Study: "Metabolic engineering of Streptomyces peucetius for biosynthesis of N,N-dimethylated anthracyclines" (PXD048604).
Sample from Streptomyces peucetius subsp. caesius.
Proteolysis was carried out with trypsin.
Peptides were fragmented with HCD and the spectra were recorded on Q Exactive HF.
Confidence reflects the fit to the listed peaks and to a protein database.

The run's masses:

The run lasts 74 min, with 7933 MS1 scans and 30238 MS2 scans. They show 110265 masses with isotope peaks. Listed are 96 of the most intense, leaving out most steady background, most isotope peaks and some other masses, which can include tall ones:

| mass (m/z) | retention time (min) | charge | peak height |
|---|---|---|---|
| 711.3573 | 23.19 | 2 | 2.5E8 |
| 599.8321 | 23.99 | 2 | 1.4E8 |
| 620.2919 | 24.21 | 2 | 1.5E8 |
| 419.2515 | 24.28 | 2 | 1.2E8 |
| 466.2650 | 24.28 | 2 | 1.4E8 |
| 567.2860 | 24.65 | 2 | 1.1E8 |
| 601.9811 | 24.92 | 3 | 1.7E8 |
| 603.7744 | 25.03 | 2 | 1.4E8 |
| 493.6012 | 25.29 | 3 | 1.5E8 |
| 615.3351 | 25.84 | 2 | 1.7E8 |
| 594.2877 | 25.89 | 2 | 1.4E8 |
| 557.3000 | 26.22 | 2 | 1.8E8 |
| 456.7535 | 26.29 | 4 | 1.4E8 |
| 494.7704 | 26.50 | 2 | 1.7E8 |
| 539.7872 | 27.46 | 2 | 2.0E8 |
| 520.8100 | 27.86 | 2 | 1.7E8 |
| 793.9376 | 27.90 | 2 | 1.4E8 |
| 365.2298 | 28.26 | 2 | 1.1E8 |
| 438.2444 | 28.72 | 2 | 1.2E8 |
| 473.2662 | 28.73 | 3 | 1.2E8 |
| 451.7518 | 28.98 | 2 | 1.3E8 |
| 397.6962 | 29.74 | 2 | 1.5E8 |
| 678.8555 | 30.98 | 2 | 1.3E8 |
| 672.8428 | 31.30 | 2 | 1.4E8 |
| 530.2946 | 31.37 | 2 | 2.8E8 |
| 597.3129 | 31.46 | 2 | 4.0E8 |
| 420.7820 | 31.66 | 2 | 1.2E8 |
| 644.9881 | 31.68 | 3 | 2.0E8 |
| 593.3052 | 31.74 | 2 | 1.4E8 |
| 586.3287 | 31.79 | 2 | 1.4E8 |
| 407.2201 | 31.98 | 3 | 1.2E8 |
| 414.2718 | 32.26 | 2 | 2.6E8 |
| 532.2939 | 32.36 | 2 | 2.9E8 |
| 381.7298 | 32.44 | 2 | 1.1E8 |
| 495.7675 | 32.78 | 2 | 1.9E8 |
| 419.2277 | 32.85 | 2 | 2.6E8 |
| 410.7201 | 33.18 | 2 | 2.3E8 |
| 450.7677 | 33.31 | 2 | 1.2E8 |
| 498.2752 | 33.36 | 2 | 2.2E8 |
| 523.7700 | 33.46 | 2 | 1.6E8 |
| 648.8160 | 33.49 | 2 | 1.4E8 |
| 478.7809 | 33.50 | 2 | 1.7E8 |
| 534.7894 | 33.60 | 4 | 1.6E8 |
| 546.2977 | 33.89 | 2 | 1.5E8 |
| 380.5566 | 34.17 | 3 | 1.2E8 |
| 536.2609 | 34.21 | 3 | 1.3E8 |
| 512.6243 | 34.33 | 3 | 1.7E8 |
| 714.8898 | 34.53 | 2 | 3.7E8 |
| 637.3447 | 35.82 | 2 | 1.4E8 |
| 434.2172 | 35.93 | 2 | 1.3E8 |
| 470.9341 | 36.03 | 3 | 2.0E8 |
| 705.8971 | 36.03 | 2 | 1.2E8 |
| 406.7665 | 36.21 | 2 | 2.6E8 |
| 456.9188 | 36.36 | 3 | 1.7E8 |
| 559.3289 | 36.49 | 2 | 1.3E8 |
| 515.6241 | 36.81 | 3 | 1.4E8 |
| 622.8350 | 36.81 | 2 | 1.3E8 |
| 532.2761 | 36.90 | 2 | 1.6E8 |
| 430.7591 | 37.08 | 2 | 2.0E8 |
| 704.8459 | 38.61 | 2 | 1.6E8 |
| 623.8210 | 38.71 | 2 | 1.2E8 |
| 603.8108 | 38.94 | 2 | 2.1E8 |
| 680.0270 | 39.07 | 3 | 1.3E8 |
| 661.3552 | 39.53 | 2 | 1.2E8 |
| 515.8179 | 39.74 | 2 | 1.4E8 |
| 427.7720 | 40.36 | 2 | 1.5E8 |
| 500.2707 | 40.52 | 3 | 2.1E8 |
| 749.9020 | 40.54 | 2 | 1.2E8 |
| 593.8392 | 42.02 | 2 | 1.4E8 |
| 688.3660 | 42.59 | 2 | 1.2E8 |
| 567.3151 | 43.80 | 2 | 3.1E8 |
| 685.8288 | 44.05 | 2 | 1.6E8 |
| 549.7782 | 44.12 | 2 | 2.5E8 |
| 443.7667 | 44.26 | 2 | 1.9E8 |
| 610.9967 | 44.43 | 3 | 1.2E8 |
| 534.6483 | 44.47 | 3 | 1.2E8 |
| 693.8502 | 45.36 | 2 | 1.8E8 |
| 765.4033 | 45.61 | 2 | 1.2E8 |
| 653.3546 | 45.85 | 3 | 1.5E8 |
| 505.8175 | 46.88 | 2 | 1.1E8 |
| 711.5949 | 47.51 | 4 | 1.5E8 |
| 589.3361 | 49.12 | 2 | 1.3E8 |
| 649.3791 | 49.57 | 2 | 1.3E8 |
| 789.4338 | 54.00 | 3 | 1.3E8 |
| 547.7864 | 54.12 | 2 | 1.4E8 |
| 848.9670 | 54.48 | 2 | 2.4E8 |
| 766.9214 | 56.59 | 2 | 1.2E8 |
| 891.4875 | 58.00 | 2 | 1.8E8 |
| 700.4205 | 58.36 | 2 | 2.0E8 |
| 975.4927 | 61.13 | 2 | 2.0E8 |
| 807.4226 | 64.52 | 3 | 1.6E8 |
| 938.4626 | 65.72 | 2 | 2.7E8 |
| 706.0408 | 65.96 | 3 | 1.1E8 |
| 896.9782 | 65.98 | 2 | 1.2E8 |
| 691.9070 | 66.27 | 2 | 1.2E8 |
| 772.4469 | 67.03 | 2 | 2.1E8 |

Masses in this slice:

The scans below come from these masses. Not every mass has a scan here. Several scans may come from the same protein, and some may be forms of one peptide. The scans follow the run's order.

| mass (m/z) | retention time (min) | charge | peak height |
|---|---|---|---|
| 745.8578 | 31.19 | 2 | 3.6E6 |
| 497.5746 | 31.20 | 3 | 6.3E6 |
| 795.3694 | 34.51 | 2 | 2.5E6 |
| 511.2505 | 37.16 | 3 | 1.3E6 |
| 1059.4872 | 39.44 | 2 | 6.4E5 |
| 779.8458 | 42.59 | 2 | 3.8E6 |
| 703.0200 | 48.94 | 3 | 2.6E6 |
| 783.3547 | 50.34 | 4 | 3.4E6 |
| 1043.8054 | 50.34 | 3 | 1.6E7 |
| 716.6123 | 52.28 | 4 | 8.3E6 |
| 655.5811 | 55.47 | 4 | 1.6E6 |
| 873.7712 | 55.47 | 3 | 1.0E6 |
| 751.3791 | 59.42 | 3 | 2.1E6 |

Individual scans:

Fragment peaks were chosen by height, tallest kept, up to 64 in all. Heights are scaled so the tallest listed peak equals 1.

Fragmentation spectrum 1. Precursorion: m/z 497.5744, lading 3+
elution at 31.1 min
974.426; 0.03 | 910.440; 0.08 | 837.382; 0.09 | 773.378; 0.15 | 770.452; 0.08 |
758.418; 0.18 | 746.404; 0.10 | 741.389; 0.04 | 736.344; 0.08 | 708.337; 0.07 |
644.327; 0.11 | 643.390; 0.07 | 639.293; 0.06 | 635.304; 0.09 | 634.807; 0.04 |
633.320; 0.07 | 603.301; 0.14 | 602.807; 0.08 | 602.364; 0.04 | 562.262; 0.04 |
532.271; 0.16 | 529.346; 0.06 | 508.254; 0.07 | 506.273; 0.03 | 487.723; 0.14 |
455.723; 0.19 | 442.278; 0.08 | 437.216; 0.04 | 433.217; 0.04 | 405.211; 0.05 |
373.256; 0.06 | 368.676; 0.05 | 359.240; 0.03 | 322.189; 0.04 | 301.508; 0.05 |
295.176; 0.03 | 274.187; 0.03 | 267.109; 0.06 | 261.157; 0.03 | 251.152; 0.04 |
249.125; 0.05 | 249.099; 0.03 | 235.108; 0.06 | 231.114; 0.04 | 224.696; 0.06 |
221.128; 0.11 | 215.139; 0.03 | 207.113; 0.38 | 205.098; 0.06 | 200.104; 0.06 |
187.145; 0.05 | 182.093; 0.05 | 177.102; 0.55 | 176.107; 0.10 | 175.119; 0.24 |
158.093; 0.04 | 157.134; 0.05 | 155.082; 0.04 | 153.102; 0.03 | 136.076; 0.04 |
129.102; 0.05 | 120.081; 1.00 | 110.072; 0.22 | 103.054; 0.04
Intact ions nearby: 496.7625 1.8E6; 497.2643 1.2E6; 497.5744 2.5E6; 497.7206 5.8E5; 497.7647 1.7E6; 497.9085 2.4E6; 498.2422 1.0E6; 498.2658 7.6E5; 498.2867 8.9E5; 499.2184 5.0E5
Assignment: GFQAIHESDM(+15.99)ALR
Confidence: 0.99
Lower-ranked matches: none
Protein: Glutamine synthetase (glnA, A0ABY6I4A8)
Peak labels: 175.119 y1 +R, 359.240 y3 +AL, 506.273 y4 +M(+15.99), 708.337 y6 +SD, 837.382 y7 +E, 974.426 y8 +H, 487.723 y8²⁺, 205.098 b2 +GF, 158.093 y1-NH3, 442.278 y4-CH4SO, 603.301 y5-H2O, 773.378 y7-CH4SO, 910.440 y8-CH4SO, 455.723 y8-CH4SO²⁺, 634.807 y11-H2O²⁺, 635.304 y11-NH3²⁺, 177.102 a2, 200.104 internal-QA, 249.099 internal-HE-H2O, 251.152 internal-IH, 267.109 internal-HE, 322.189 internal-AIH, 110.072 imm(H), 120.081 imm(F)

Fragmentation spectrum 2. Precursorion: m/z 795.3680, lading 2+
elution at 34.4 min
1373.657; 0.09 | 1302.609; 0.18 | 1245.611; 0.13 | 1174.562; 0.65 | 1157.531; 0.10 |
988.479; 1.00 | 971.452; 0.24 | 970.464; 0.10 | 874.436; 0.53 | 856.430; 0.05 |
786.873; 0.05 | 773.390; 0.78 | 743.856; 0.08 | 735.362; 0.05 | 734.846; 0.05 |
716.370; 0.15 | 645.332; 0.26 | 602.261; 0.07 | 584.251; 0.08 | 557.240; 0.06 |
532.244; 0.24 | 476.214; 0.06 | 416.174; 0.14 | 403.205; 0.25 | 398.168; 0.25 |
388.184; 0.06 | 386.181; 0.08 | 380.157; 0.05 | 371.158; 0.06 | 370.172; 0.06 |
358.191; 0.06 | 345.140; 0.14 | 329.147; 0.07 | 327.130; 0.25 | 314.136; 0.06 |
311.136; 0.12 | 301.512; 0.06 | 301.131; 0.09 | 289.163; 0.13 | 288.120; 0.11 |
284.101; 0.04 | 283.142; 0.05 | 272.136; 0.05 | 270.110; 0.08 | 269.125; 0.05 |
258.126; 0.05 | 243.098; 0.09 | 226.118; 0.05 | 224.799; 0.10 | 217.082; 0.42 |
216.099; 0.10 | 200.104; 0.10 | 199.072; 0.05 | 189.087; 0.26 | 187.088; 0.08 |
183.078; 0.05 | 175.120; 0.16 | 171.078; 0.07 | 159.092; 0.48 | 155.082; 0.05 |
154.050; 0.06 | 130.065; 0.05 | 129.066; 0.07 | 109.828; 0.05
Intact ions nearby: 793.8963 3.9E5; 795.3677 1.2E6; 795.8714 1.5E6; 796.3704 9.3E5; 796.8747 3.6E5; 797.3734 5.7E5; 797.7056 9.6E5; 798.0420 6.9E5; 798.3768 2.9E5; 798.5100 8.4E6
Assignment: SEAGAWNTGAIENNR
Confidence: 0.50
Lower-ranked matches: SEAGAWNTGALENNR, probability 0.50
Protein: Glutamine synthetase (glnA, A0ABY6I4A8)
Peak labels (first sequence): 175.120 y1 +R, 289.163 y2 +N, 403.205 y3 +N, 532.244 y4 +E, 645.332 y5 +I, 716.370 y6 +A, 773.390 y7 +G, 874.436 y8 +T, 988.479 y9 +N, 1174.562 y10 +W, 1245.611 y11 +A, 1302.609 y12 +G, 1373.657 y13 +A, 217.082 b2 +SE, 288.120 b3 +A, 345.140 b4 +G, 416.174 b5 +A, 602.261 b6 +W, 272.136 y2-NH3, 386.181 y3-NH3, 856.430 y8-H2O, 970.464 y9-H2O, 971.452 y9-NH3, 1157.531 y10-NH3, 199.072 b2-H2O, 270.110 b3-H2O, 327.130 b4-H2O, 398.168 b5-H2O, 584.251 b6-H2O, 189.087 a2, 388.184 a5, 129.066 internal-AG, 200.104 internal-AGA, 216.099 internal-NT, 258.126 internal-AW, 301.131 internal-WN, 329.147 internal-EAGA, 159.092 imm(W)

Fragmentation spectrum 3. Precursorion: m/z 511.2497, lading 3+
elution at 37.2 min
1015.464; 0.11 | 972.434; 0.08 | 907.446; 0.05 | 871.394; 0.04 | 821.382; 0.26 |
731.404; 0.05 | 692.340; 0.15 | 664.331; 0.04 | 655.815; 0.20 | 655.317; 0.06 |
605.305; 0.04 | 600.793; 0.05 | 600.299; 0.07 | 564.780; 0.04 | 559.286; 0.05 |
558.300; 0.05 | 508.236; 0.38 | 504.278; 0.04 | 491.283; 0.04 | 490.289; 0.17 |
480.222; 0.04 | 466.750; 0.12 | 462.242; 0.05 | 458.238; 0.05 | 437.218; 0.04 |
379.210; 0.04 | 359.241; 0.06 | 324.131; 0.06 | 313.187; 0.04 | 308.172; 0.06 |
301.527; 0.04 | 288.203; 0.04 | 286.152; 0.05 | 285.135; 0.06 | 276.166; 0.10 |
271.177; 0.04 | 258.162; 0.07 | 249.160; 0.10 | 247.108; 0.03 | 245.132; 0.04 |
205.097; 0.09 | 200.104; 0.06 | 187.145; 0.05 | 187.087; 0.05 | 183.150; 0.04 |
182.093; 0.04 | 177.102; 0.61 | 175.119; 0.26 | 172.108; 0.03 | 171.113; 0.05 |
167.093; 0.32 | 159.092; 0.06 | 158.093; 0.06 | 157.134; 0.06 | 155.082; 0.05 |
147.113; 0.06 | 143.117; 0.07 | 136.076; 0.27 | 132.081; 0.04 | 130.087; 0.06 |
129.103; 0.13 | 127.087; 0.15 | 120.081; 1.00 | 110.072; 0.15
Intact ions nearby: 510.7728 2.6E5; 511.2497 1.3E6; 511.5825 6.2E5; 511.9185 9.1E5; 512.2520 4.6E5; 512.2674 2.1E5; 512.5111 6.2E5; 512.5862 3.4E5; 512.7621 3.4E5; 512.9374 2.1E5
Relative to scan 1, the neutral mass is about 41.03 Da heavier. Shared peaks include scan 1's b2, y1 and y3. Moved by the same mass, divided by the ion's charge: scan 1's y8 to 1015.464, y8²⁺ to 508.236.
Assignment: GFQAIH(+57.02)ESDMALR
Confidence: 0.90
Lower-ranked matches: none
Protein: Glutamine synthetase (glnA, A0ABY6I4A8)
Peak labels: 175.119 y1 +R, 288.203 y2 +L, 359.241 y3 +A, 605.305 y5 +DM, 692.340 y6 +S, 821.382 y7 +E, 1015.464 y8 +H(+57.02), 508.236 y8²⁺, 564.780 y9²⁺ +I, 600.299 y10²⁺ +A, 664.331 y11²⁺ +Q, 205.097 b2 +GF, 158.093 y1-NH3, 271.177 y2-NH3, 655.317 y11-H2O²⁺, 655.815 y11-NH3²⁺, 187.087 b2-H2O, 177.102 a2, 172.108 internal-QA-CO, 200.104 internal-QA, 308.172 internal-IH(+57.02), 313.187 internal-QAI, 324.131 internal-H(+57.02)E, 379.210 internal-AIH(+57.02), 437.218 internal-IH(+57.02)E, 110.072 imm(H), 120.081 imm(F)

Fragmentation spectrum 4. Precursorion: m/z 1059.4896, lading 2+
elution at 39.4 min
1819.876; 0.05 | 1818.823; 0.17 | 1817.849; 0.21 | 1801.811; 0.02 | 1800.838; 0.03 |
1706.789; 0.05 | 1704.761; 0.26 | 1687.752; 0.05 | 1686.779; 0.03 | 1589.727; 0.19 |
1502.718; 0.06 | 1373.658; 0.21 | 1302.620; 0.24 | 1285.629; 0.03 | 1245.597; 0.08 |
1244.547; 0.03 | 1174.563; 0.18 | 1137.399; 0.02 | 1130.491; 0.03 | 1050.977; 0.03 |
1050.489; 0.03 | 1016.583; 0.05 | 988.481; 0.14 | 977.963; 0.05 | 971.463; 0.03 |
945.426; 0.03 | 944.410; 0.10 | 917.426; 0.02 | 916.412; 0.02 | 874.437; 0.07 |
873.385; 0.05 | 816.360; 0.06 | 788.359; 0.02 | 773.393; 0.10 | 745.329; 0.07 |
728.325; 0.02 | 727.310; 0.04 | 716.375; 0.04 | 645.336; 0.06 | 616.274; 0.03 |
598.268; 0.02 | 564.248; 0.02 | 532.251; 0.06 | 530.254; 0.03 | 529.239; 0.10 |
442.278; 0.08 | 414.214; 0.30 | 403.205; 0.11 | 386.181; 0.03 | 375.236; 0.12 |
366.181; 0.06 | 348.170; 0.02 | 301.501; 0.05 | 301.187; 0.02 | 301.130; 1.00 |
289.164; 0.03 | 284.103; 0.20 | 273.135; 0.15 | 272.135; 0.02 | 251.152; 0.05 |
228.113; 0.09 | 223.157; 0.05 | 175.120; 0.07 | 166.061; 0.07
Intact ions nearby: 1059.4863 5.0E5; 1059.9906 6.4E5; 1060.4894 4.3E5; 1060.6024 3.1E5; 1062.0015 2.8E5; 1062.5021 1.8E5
Assignment: YHIDSEAGAWNTGAIENNR
Confidence: 0.50
Lower-ranked matches: YHIDSEAGAWNTGALENNR, probability 0.50
Protein: Glutamine synthetase (glnA, A0ABY6I4A8)
Peak labels (first sequence): 175.120 y1 +R, 289.164 y2 +N, 403.205 y3 +N, 532.251 y4 +E, 645.336 y5 +I, 716.375 y6 +A, 773.393 y7 +G, 874.437 y8 +T, 988.481 y9 +N, 1174.563 y10 +W, 1245.597 y11 +A, 1302.620 y12 +G, 1373.658 y13 +A, 1502.718 y14 +E, 1589.727 y15 +S, 1704.761 y16 +D, 1817.849 y17 +I, 977.963 y18²⁺ +H, 301.130 b2 +YH, 414.214 b3 +I, 529.239 b4 +D, 616.274 b5 +S, 745.329 b6 +E, 816.360 b7 +A, 873.385 b8 +G, 944.410 b9 +A, 1130.491 b10 +W, 1244.547 b11 +N, 272.135 y2-NH3, 386.181 y3-NH3, 971.463 y9-NH3, 1686.779 y16-H2O, 1687.752 y16-NH3, 1800.838 y17-NH3, 598.268 b5-H2O, 727.310 b6-H2O, 728.325 b14-H2O²⁺, 273.135 a2, 788.359 a7, 916.412 a9, 1050.489 prec-H2O²⁺, 1050.977 prec-NH3²⁺, 223.157 internal-HI-CO, 251.152 internal-HI, 366.181 internal-HID

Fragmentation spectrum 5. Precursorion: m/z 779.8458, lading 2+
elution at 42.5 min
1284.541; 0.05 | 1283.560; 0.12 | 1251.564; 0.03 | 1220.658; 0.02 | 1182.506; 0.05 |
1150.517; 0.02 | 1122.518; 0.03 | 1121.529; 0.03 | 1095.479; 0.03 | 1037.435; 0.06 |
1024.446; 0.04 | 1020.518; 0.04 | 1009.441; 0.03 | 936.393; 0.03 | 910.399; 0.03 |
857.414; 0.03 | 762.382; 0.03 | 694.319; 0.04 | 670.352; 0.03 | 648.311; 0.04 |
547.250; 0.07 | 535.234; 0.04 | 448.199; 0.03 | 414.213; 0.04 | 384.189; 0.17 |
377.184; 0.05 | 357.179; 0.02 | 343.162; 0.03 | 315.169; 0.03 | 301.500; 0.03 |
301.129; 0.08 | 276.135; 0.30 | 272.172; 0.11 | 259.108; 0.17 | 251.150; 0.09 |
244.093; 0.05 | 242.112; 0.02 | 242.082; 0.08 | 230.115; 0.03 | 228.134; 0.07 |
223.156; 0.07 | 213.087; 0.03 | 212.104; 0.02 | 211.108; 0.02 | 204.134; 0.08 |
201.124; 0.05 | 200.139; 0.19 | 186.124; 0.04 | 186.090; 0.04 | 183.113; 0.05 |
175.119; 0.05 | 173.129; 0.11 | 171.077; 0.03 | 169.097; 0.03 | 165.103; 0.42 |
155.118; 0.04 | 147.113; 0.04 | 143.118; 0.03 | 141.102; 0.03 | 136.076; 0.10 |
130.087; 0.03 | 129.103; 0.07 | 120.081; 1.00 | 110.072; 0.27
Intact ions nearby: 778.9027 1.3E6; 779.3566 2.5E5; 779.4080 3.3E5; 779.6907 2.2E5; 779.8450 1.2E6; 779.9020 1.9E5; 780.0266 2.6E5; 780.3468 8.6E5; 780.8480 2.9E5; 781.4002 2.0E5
Assignment: FQTSANESFYHID
Confidence: 0.99
Lower-ranked matches: none
Protein: Glutamine synthetase (glnA, A0ABY6I4A8)
Peak labels: 384.189 y3 +HID, 547.250 y4 +Y, 694.319 y5 +F, 910.399 y7 +ES, 1024.446 y8 +N, 1095.479 y9 +A, 1182.506 y10 +S, 1283.560 y11 +T, 276.135 b2 +FQ, 377.184 b3 +T, 259.108 b2-NH3, 212.104 internal-QT-H2O, 223.156 internal-HI-CO, 230.115 internal-QT, 244.093 internal-NE, 251.150 internal-HI, 301.129 internal-YH, 414.213 internal-YHI, 448.199 internal-FYH, 535.234 internal-SFYH, 110.072 imm(H), 120.081 imm(F), 136.076 imm(Y)

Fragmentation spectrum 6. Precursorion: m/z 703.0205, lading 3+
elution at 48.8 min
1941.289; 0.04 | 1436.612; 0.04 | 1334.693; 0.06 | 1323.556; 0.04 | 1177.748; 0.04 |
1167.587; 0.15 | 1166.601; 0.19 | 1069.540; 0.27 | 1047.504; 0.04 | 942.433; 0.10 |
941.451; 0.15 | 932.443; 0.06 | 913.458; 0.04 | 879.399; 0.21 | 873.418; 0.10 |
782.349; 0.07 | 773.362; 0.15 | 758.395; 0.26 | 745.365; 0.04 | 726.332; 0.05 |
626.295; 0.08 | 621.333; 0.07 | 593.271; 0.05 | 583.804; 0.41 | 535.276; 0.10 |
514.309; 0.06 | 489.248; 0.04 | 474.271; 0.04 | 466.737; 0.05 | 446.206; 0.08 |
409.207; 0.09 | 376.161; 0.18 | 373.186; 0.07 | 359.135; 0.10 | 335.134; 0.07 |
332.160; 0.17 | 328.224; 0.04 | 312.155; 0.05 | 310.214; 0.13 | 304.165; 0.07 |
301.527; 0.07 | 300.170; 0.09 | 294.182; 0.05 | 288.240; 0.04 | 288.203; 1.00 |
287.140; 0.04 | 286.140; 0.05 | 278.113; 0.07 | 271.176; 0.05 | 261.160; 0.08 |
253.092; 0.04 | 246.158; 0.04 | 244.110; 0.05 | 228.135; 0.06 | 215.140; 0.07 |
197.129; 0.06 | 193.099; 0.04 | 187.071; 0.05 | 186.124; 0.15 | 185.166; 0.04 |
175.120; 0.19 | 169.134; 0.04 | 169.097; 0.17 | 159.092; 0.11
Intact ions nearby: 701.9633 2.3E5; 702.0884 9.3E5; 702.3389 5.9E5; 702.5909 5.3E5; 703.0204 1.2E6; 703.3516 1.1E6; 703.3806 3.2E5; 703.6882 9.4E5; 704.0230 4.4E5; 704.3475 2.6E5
Assignment: (+57.02)-YKGGYFPAPPVDHFADLR
Confidence: 0.55
Lower-ranked matches: YK(+57.02)GGYFPAPPVDHFADLR, probability 0.15; another sequence or form, probability 0.30
Protein: Glutamine synthetase (glnA, A0ABY6I4A8), if the peptide is right
Peak labels (first sequence): 175.120 y1 +R, 288.203 y2 +L, 474.271 y4 +AD, 621.333 y5 +F, 758.395 y6 +H, 873.418 y7 +D, 1069.540 y9 +PV, 535.276 y9²⁺, 1166.601 y10 +P, 583.804 y10²⁺, 1334.693 y12 +PA, 626.295 b5, 773.362 b6 +F, 941.451 b8 +PA, 271.176 y2-NH3, 332.160 b2-NH3, 446.206 b4-NH3, 193.099 a1, 745.365 a6, 913.458 a8, 169.097 internal-PA, 169.134 internal-PV-CO, 186.124 internal-KG, 187.071 internal-AD, 197.129 internal-PV, 253.092 internal-DH, 278.113 internal-GGY, 294.182 internal-PPV, 312.155 internal-PVD, 409.207 internal-PPVD

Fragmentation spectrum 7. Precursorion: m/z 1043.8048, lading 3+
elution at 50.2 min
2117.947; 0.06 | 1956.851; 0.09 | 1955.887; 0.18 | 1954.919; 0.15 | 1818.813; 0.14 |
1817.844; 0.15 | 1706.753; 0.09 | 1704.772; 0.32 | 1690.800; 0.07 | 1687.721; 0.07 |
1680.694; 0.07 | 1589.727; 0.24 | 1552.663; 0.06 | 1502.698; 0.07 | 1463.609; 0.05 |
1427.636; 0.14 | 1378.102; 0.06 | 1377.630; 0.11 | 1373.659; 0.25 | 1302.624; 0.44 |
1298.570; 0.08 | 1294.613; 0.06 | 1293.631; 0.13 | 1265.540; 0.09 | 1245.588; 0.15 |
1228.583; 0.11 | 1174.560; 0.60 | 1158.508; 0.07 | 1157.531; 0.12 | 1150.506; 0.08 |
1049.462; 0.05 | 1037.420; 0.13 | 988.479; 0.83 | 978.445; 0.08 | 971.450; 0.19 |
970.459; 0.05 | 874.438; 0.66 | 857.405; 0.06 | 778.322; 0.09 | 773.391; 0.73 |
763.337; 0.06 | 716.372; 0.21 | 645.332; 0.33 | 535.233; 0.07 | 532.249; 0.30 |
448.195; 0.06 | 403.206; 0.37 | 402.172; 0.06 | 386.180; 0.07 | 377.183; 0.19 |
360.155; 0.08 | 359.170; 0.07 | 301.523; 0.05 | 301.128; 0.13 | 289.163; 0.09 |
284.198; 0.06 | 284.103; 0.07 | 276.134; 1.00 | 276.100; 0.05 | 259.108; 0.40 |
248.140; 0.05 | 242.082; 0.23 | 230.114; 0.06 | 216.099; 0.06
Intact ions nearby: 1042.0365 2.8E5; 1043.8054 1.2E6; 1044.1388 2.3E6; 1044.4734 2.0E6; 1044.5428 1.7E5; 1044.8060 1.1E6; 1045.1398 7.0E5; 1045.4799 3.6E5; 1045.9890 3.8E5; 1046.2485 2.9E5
Assignment: FQTSANESFYHIDSEAGAWNTGAIENNR
Confidence: 0.50
Lower-ranked matches: FQTSANESFYHIDSEAGAWNTGALENNR, probability 0.50
Protein: Glutamine synthetase (glnA, A0ABY6I4A8)
Peak labels (first sequence): 289.163 y2 +NR, 403.206 y3 +N, 532.249 y4 +E, 645.332 y5 +I, 716.372 y6 +A, 773.391 y7 +G, 874.438 y8 +T, 988.479 y9 +N, 1174.560 y10 +W, 1245.588 y11 +A, 1302.624 y12 +G, 1373.659 y13 +A, 1502.698 y14 +E, 1589.727 y15 +S, 1704.772 y16 +D, 1817.844 y17 +I, 1954.919 y18 +H, 2117.947 y19 +Y, 1427.636 y26²⁺, 276.134 b2 +FQ, 377.183 b3 +T, 386.180 y3-NH3, 857.405 y8-NH3, 971.450 y9-NH3, 1157.531 y10-NH3, 1228.583 y11-NH3, 1687.721 y16-NH3, 259.108 b2-NH3, 359.170 b3-H2O, 360.155 b3-NH3, 248.140 a2, 216.099 internal-NT, 230.114 internal-QT, 301.128 internal-YH, 448.195 internal-FYH, 535.233 internal-SFYH

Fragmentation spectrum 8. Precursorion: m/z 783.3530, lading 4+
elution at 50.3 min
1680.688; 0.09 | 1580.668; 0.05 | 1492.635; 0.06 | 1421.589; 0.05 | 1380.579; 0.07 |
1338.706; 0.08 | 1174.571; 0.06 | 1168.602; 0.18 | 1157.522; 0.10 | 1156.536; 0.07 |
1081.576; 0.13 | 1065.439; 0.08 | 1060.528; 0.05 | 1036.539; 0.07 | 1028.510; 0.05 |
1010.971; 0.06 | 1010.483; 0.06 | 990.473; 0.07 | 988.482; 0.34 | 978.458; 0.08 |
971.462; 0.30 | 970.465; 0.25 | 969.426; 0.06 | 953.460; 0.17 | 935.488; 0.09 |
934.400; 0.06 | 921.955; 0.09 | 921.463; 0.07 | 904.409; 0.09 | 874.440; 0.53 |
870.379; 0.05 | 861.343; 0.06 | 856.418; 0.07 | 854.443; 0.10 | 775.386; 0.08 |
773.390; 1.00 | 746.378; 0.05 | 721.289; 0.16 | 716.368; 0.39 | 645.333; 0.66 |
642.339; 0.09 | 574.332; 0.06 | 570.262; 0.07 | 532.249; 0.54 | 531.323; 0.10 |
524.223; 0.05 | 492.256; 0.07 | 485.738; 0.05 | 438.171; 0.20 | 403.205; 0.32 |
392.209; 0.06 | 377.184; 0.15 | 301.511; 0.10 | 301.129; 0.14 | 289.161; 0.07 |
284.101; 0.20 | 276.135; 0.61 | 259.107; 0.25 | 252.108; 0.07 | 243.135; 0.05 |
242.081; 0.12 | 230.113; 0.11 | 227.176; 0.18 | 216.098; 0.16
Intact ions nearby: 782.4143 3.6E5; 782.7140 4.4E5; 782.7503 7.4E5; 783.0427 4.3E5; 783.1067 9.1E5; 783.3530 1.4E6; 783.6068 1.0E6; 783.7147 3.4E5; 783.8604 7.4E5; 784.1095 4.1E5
Assignment: FQTSAN(+0.98)ESFYHIDSEAGAWNTGAIENNR
Confidence: 0.35
Lower-ranked matches: FQTSAN(+0.98)ESFYHIDSEAGAWNTGALENNR, probability 0.35; FQTSANESFYHIDSEAGAWNTGAIENNR at M+1, probability 0.05; another sequence or form, probability 0.25
Protein: Glutamine synthetase (glnA, A0ABY6I4A8), if the peptide is right
Peak labels (first sequence): 289.161 y2 +NR, 403.205 y3 +N, 532.249 y4 +E, 645.333 y5 +I, 716.368 y6 +A, 773.390 y7 +G, 874.440 y8 +T, 988.482 y9 +N, 1174.571 y10 +W, 276.135 b2 +FQ, 377.184 b3 +T, 970.465 y9-H2O, 971.462 y9-NH3, 485.738 y9-H2O²⁺, 259.107 b2-NH3, 934.400 b17-H2O²⁺, 216.098 internal-NT, 230.113 internal-QT, 243.135 internal-IE, 301.129 internal-YH

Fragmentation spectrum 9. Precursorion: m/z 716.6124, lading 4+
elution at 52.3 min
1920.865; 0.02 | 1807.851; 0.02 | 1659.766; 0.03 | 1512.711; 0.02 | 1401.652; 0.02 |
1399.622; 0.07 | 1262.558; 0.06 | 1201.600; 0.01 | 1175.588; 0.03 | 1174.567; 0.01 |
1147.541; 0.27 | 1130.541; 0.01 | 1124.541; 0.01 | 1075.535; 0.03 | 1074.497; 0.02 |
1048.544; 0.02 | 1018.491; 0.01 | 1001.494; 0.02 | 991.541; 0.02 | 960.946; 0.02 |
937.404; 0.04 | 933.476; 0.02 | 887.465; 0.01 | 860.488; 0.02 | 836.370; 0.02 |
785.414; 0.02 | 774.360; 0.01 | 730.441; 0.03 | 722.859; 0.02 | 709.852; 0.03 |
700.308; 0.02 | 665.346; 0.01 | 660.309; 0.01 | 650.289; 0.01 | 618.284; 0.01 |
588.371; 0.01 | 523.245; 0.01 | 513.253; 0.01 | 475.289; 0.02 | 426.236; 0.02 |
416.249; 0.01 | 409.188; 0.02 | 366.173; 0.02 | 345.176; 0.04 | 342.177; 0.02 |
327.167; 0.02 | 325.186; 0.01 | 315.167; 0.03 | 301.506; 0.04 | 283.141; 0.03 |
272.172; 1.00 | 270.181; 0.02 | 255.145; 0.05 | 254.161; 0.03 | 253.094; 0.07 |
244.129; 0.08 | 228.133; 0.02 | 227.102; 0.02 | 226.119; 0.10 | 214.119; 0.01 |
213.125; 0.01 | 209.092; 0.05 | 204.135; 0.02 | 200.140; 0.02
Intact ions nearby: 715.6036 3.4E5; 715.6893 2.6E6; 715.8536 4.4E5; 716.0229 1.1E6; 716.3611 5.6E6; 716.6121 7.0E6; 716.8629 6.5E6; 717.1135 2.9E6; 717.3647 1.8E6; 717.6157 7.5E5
Assignment: DKTVNINFFIHDPITGEQYSRDPR at M+1
Confidence: 0.90
Lower-ranked matches: none
Protein: Glutamine synthetase (glnA, A0ABY6I4A8)
Peak labels: 272.172 y2 +PR, 709.852 y12²⁺, 244.129 b2 +DK, 345.176 b3 +T, 785.414 b7, 665.346 b11²⁺, 722.859 b12²⁺ +D, 254.161 y2-H2O, 255.145 y2-NH3, 1401.652 y12-NH3, 1201.600 y20-NH3²⁺, 226.119 b2-H2O, 227.102 b2-NH3, 327.167 b3-H2O, 426.236 b4-H2O, 1175.588 b10-NH3, 200.140 internal-NI-CO, 214.119 internal-VN, 228.133 internal-NI, 253.094 internal-HD, 315.167 internal-TVN, 342.177 internal-NIN, 366.173 internal-IHD, 409.188 internal-NFF

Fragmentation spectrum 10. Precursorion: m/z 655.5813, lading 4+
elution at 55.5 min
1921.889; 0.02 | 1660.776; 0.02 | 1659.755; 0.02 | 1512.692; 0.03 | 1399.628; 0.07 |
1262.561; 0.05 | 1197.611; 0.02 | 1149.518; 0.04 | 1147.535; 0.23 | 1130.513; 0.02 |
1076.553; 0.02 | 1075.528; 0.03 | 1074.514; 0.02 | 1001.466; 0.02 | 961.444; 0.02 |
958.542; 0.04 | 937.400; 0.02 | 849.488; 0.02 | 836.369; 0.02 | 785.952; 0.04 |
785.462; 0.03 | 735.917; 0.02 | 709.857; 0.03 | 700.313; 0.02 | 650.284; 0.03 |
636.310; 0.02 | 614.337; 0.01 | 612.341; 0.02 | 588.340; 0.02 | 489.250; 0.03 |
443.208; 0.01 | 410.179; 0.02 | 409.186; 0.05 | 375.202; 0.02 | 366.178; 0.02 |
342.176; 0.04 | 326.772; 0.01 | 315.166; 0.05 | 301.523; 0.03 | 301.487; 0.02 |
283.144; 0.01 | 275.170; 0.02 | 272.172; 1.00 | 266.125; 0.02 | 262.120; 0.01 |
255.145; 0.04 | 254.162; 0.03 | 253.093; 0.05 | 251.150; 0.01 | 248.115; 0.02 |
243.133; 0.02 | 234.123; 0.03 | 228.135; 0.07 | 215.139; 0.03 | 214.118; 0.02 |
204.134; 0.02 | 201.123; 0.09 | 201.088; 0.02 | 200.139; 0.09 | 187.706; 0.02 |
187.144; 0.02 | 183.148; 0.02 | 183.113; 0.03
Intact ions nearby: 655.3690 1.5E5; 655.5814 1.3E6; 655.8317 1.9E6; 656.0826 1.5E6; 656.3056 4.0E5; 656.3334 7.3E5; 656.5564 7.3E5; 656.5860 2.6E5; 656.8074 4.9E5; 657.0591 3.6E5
Assignment: TVNINFFIHDPITGEQYSRDPR
Confidence: 0.60
Lower-ranked matches: another sequence or form, probability 0.40
Protein: Glutamine synthetase (glnA, A0ABY6I4A8), if the peptide is right
Peak labels: 272.172 y2 +PR, 709.857 y12²⁺, 201.123 b2 +TV, 315.166 b3 +N, 254.162 y2-H2O, 255.145 y2-NH3, 183.113 b2-H2O, 187.144 internal-IT-CO, 200.139 internal-NI-CO, 214.118 internal-VN, 215.139 internal-IT, 228.135 internal-NI, 234.123 internal-NF-CO, 251.150 internal-IH, 253.093 internal-HD, 262.120 internal-NF, 342.176 internal-NIN, 366.178 internal-IHD, 375.202 internal-INF, 409.186 internal-NFF, 489.250 internal-NINF

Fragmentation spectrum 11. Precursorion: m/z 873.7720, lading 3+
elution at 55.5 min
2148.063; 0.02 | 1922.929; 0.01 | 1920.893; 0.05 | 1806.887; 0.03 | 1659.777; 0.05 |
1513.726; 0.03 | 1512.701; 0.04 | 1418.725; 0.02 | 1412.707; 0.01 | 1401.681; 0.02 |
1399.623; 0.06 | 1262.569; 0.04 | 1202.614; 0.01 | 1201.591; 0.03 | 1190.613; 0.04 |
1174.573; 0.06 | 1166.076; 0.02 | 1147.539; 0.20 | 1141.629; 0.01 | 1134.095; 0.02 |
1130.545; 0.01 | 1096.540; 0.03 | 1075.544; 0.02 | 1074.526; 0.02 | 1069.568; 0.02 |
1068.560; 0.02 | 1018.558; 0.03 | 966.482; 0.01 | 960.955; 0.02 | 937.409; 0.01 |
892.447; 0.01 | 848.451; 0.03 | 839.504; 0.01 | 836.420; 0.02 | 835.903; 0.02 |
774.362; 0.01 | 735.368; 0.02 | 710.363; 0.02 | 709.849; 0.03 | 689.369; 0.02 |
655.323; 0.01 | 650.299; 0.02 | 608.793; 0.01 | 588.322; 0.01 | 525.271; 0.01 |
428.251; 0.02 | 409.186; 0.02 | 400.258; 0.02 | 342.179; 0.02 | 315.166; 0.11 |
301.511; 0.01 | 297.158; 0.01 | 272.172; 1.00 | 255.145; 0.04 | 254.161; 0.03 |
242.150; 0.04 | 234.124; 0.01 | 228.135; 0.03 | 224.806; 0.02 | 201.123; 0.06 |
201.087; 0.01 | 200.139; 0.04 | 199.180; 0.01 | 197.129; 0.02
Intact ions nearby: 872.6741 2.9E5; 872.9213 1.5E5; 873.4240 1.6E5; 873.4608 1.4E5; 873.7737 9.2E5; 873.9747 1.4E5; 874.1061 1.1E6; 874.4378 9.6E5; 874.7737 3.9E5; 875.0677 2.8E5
Assignment: TVNINFFIHDPITGEQYSRDPR
Confidence: 0.90
Lower-ranked matches: none
Protein: Glutamine synthetase (glnA, A0ABY6I4A8)
Peak labels: 272.172 y2 +PR, 1418.725 y12, 709.849 y12²⁺, 835.903 y14²⁺ +HD, 892.447 y15²⁺ +I, 1096.540 y18²⁺ +NFF, 201.123 b2 +TV, 315.166 b3 +N, 428.251 b4 +I, 689.369 b6 +NF, 836.420 b7 +F, 1201.591 b10 +IHD, 1174.573 b20²⁺, 254.161 y2-H2O, 255.145 y2-NH3, 1401.681 y12-NH3, 297.158 b3-H2O, 525.271 b5-NH3, 1068.560 b9-H2O, 1069.568 b9-NH3, 1166.076 b20-NH3²⁺, 400.258 a4, 200.139 internal-NI-CO, 228.135 internal-NI, 342.179 internal-NIN, 409.186 internal-NFF

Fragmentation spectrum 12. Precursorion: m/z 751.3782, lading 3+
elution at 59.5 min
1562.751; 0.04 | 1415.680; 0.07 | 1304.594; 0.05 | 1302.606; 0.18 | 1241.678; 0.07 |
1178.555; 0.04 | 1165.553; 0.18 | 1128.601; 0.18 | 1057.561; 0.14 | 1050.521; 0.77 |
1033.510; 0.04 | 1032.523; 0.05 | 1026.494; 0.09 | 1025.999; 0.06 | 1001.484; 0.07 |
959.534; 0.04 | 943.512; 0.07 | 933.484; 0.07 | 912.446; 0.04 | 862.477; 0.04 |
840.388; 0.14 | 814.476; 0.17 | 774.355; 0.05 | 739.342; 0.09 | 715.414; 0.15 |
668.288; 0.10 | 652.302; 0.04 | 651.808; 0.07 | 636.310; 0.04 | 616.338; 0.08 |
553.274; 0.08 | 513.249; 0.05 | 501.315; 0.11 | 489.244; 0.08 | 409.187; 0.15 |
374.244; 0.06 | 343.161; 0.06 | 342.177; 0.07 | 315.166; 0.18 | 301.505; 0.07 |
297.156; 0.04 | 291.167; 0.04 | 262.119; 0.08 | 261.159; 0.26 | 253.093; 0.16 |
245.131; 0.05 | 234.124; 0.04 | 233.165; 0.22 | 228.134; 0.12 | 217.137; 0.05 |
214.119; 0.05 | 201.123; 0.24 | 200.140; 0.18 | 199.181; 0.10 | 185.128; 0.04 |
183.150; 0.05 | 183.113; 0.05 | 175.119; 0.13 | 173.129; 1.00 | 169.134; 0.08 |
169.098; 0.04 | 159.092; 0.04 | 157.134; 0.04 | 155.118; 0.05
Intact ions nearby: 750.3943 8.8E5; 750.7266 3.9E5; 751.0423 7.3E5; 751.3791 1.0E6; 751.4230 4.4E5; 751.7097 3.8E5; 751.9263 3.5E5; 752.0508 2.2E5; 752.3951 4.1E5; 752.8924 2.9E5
Assignment: TVNINFFIHDPITGEQYSR at M+1
Confidence: 0.99
Lower-ranked matches: none
Protein: Glutamine synthetase (glnA, A0ABY6I4A8)
Peak labels: 175.119 y1 +R, 553.274 y4 +QYS, 739.342 y6 +GE, 840.388 y7 +T, 1050.521 y9 +PI, 1165.553 y10 +D, 1302.606 y11 +H, 651.808 y11²⁺, 1415.680 y12 +I, 1562.751 y13 +F, 912.446 y15²⁺ +NF, 1025.999 y17²⁺ +NI, 201.123 b2 +TV, 315.166 b3 +N, 1032.523 y9-H2O, 1033.510 y9-NH3, 183.113 b2-H2O, 297.156 b3-H2O, 173.129 a2, 200.140 internal-NI-CO, 214.119 internal-VN, 228.134 internal-NI, 233.165 internal-FI-CO, 234.124 internal-NF-CO, 253.093 internal-HD, 261.159 internal-FI, 262.119 internal-NF, 342.177 internal-NIN, 409.187 internal-NFF, 489.244 internal-NINF, 513.249 internal-FIHD, 1026.494 y17²⁺+i

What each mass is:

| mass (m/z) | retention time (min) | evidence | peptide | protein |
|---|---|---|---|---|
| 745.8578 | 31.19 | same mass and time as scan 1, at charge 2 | GFQAIHESDM(+15.99)ALR | glnA |
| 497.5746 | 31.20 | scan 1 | GFQAIHESDM(+15.99)ALR | glnA |
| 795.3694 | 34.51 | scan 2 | SEAGAWNTGAIENNR (I or L uncertain) | glnA |
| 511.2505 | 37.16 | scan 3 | GFQAIH(+57.02)ESDMALR | glnA |
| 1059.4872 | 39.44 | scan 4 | YHIDSEAGAWNTGAIENNR (I or L uncertain) | glnA |
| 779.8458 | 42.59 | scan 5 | FQTSANESFYHID | glnA |
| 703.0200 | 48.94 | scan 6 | (+57.02)-YKGGYFPAPPVDHFADLR (uncertain) | glnA, if the peptide is right |
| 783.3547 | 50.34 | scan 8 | FQTSAN(+0.98)ESFYHIDSEAGAWNTGAIENNR (only a guess) | glnA, if the peptide is right |
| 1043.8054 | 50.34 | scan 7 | FQTSANESFYHIDSEAGAWNTGAIENNR (I or L uncertain) | glnA |
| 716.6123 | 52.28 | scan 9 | DKTVNINFFIHDPITGEQYSRDPR at M+1 | glnA |
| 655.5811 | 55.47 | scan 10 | TVNINFFIHDPITGEQYSRDPR (uncertain) | glnA, if the peptide is right |
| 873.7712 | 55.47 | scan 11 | TVNINFFIHDPITGEQYSRDPR | glnA |
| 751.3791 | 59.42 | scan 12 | TVNINFFIHDPITGEQYSR at M+1 | glnA |

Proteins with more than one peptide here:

- Scans 1, 2, 3, 4, 5, 7, 9, 11 and 12: 8 peptides of Glutamine synthetase (glnA, A0ABY6I4A8). These scans cover residues 56-68, 82-105 and 140-167 of its 469 residues. Scans 6, 8 and 10 may belong here too.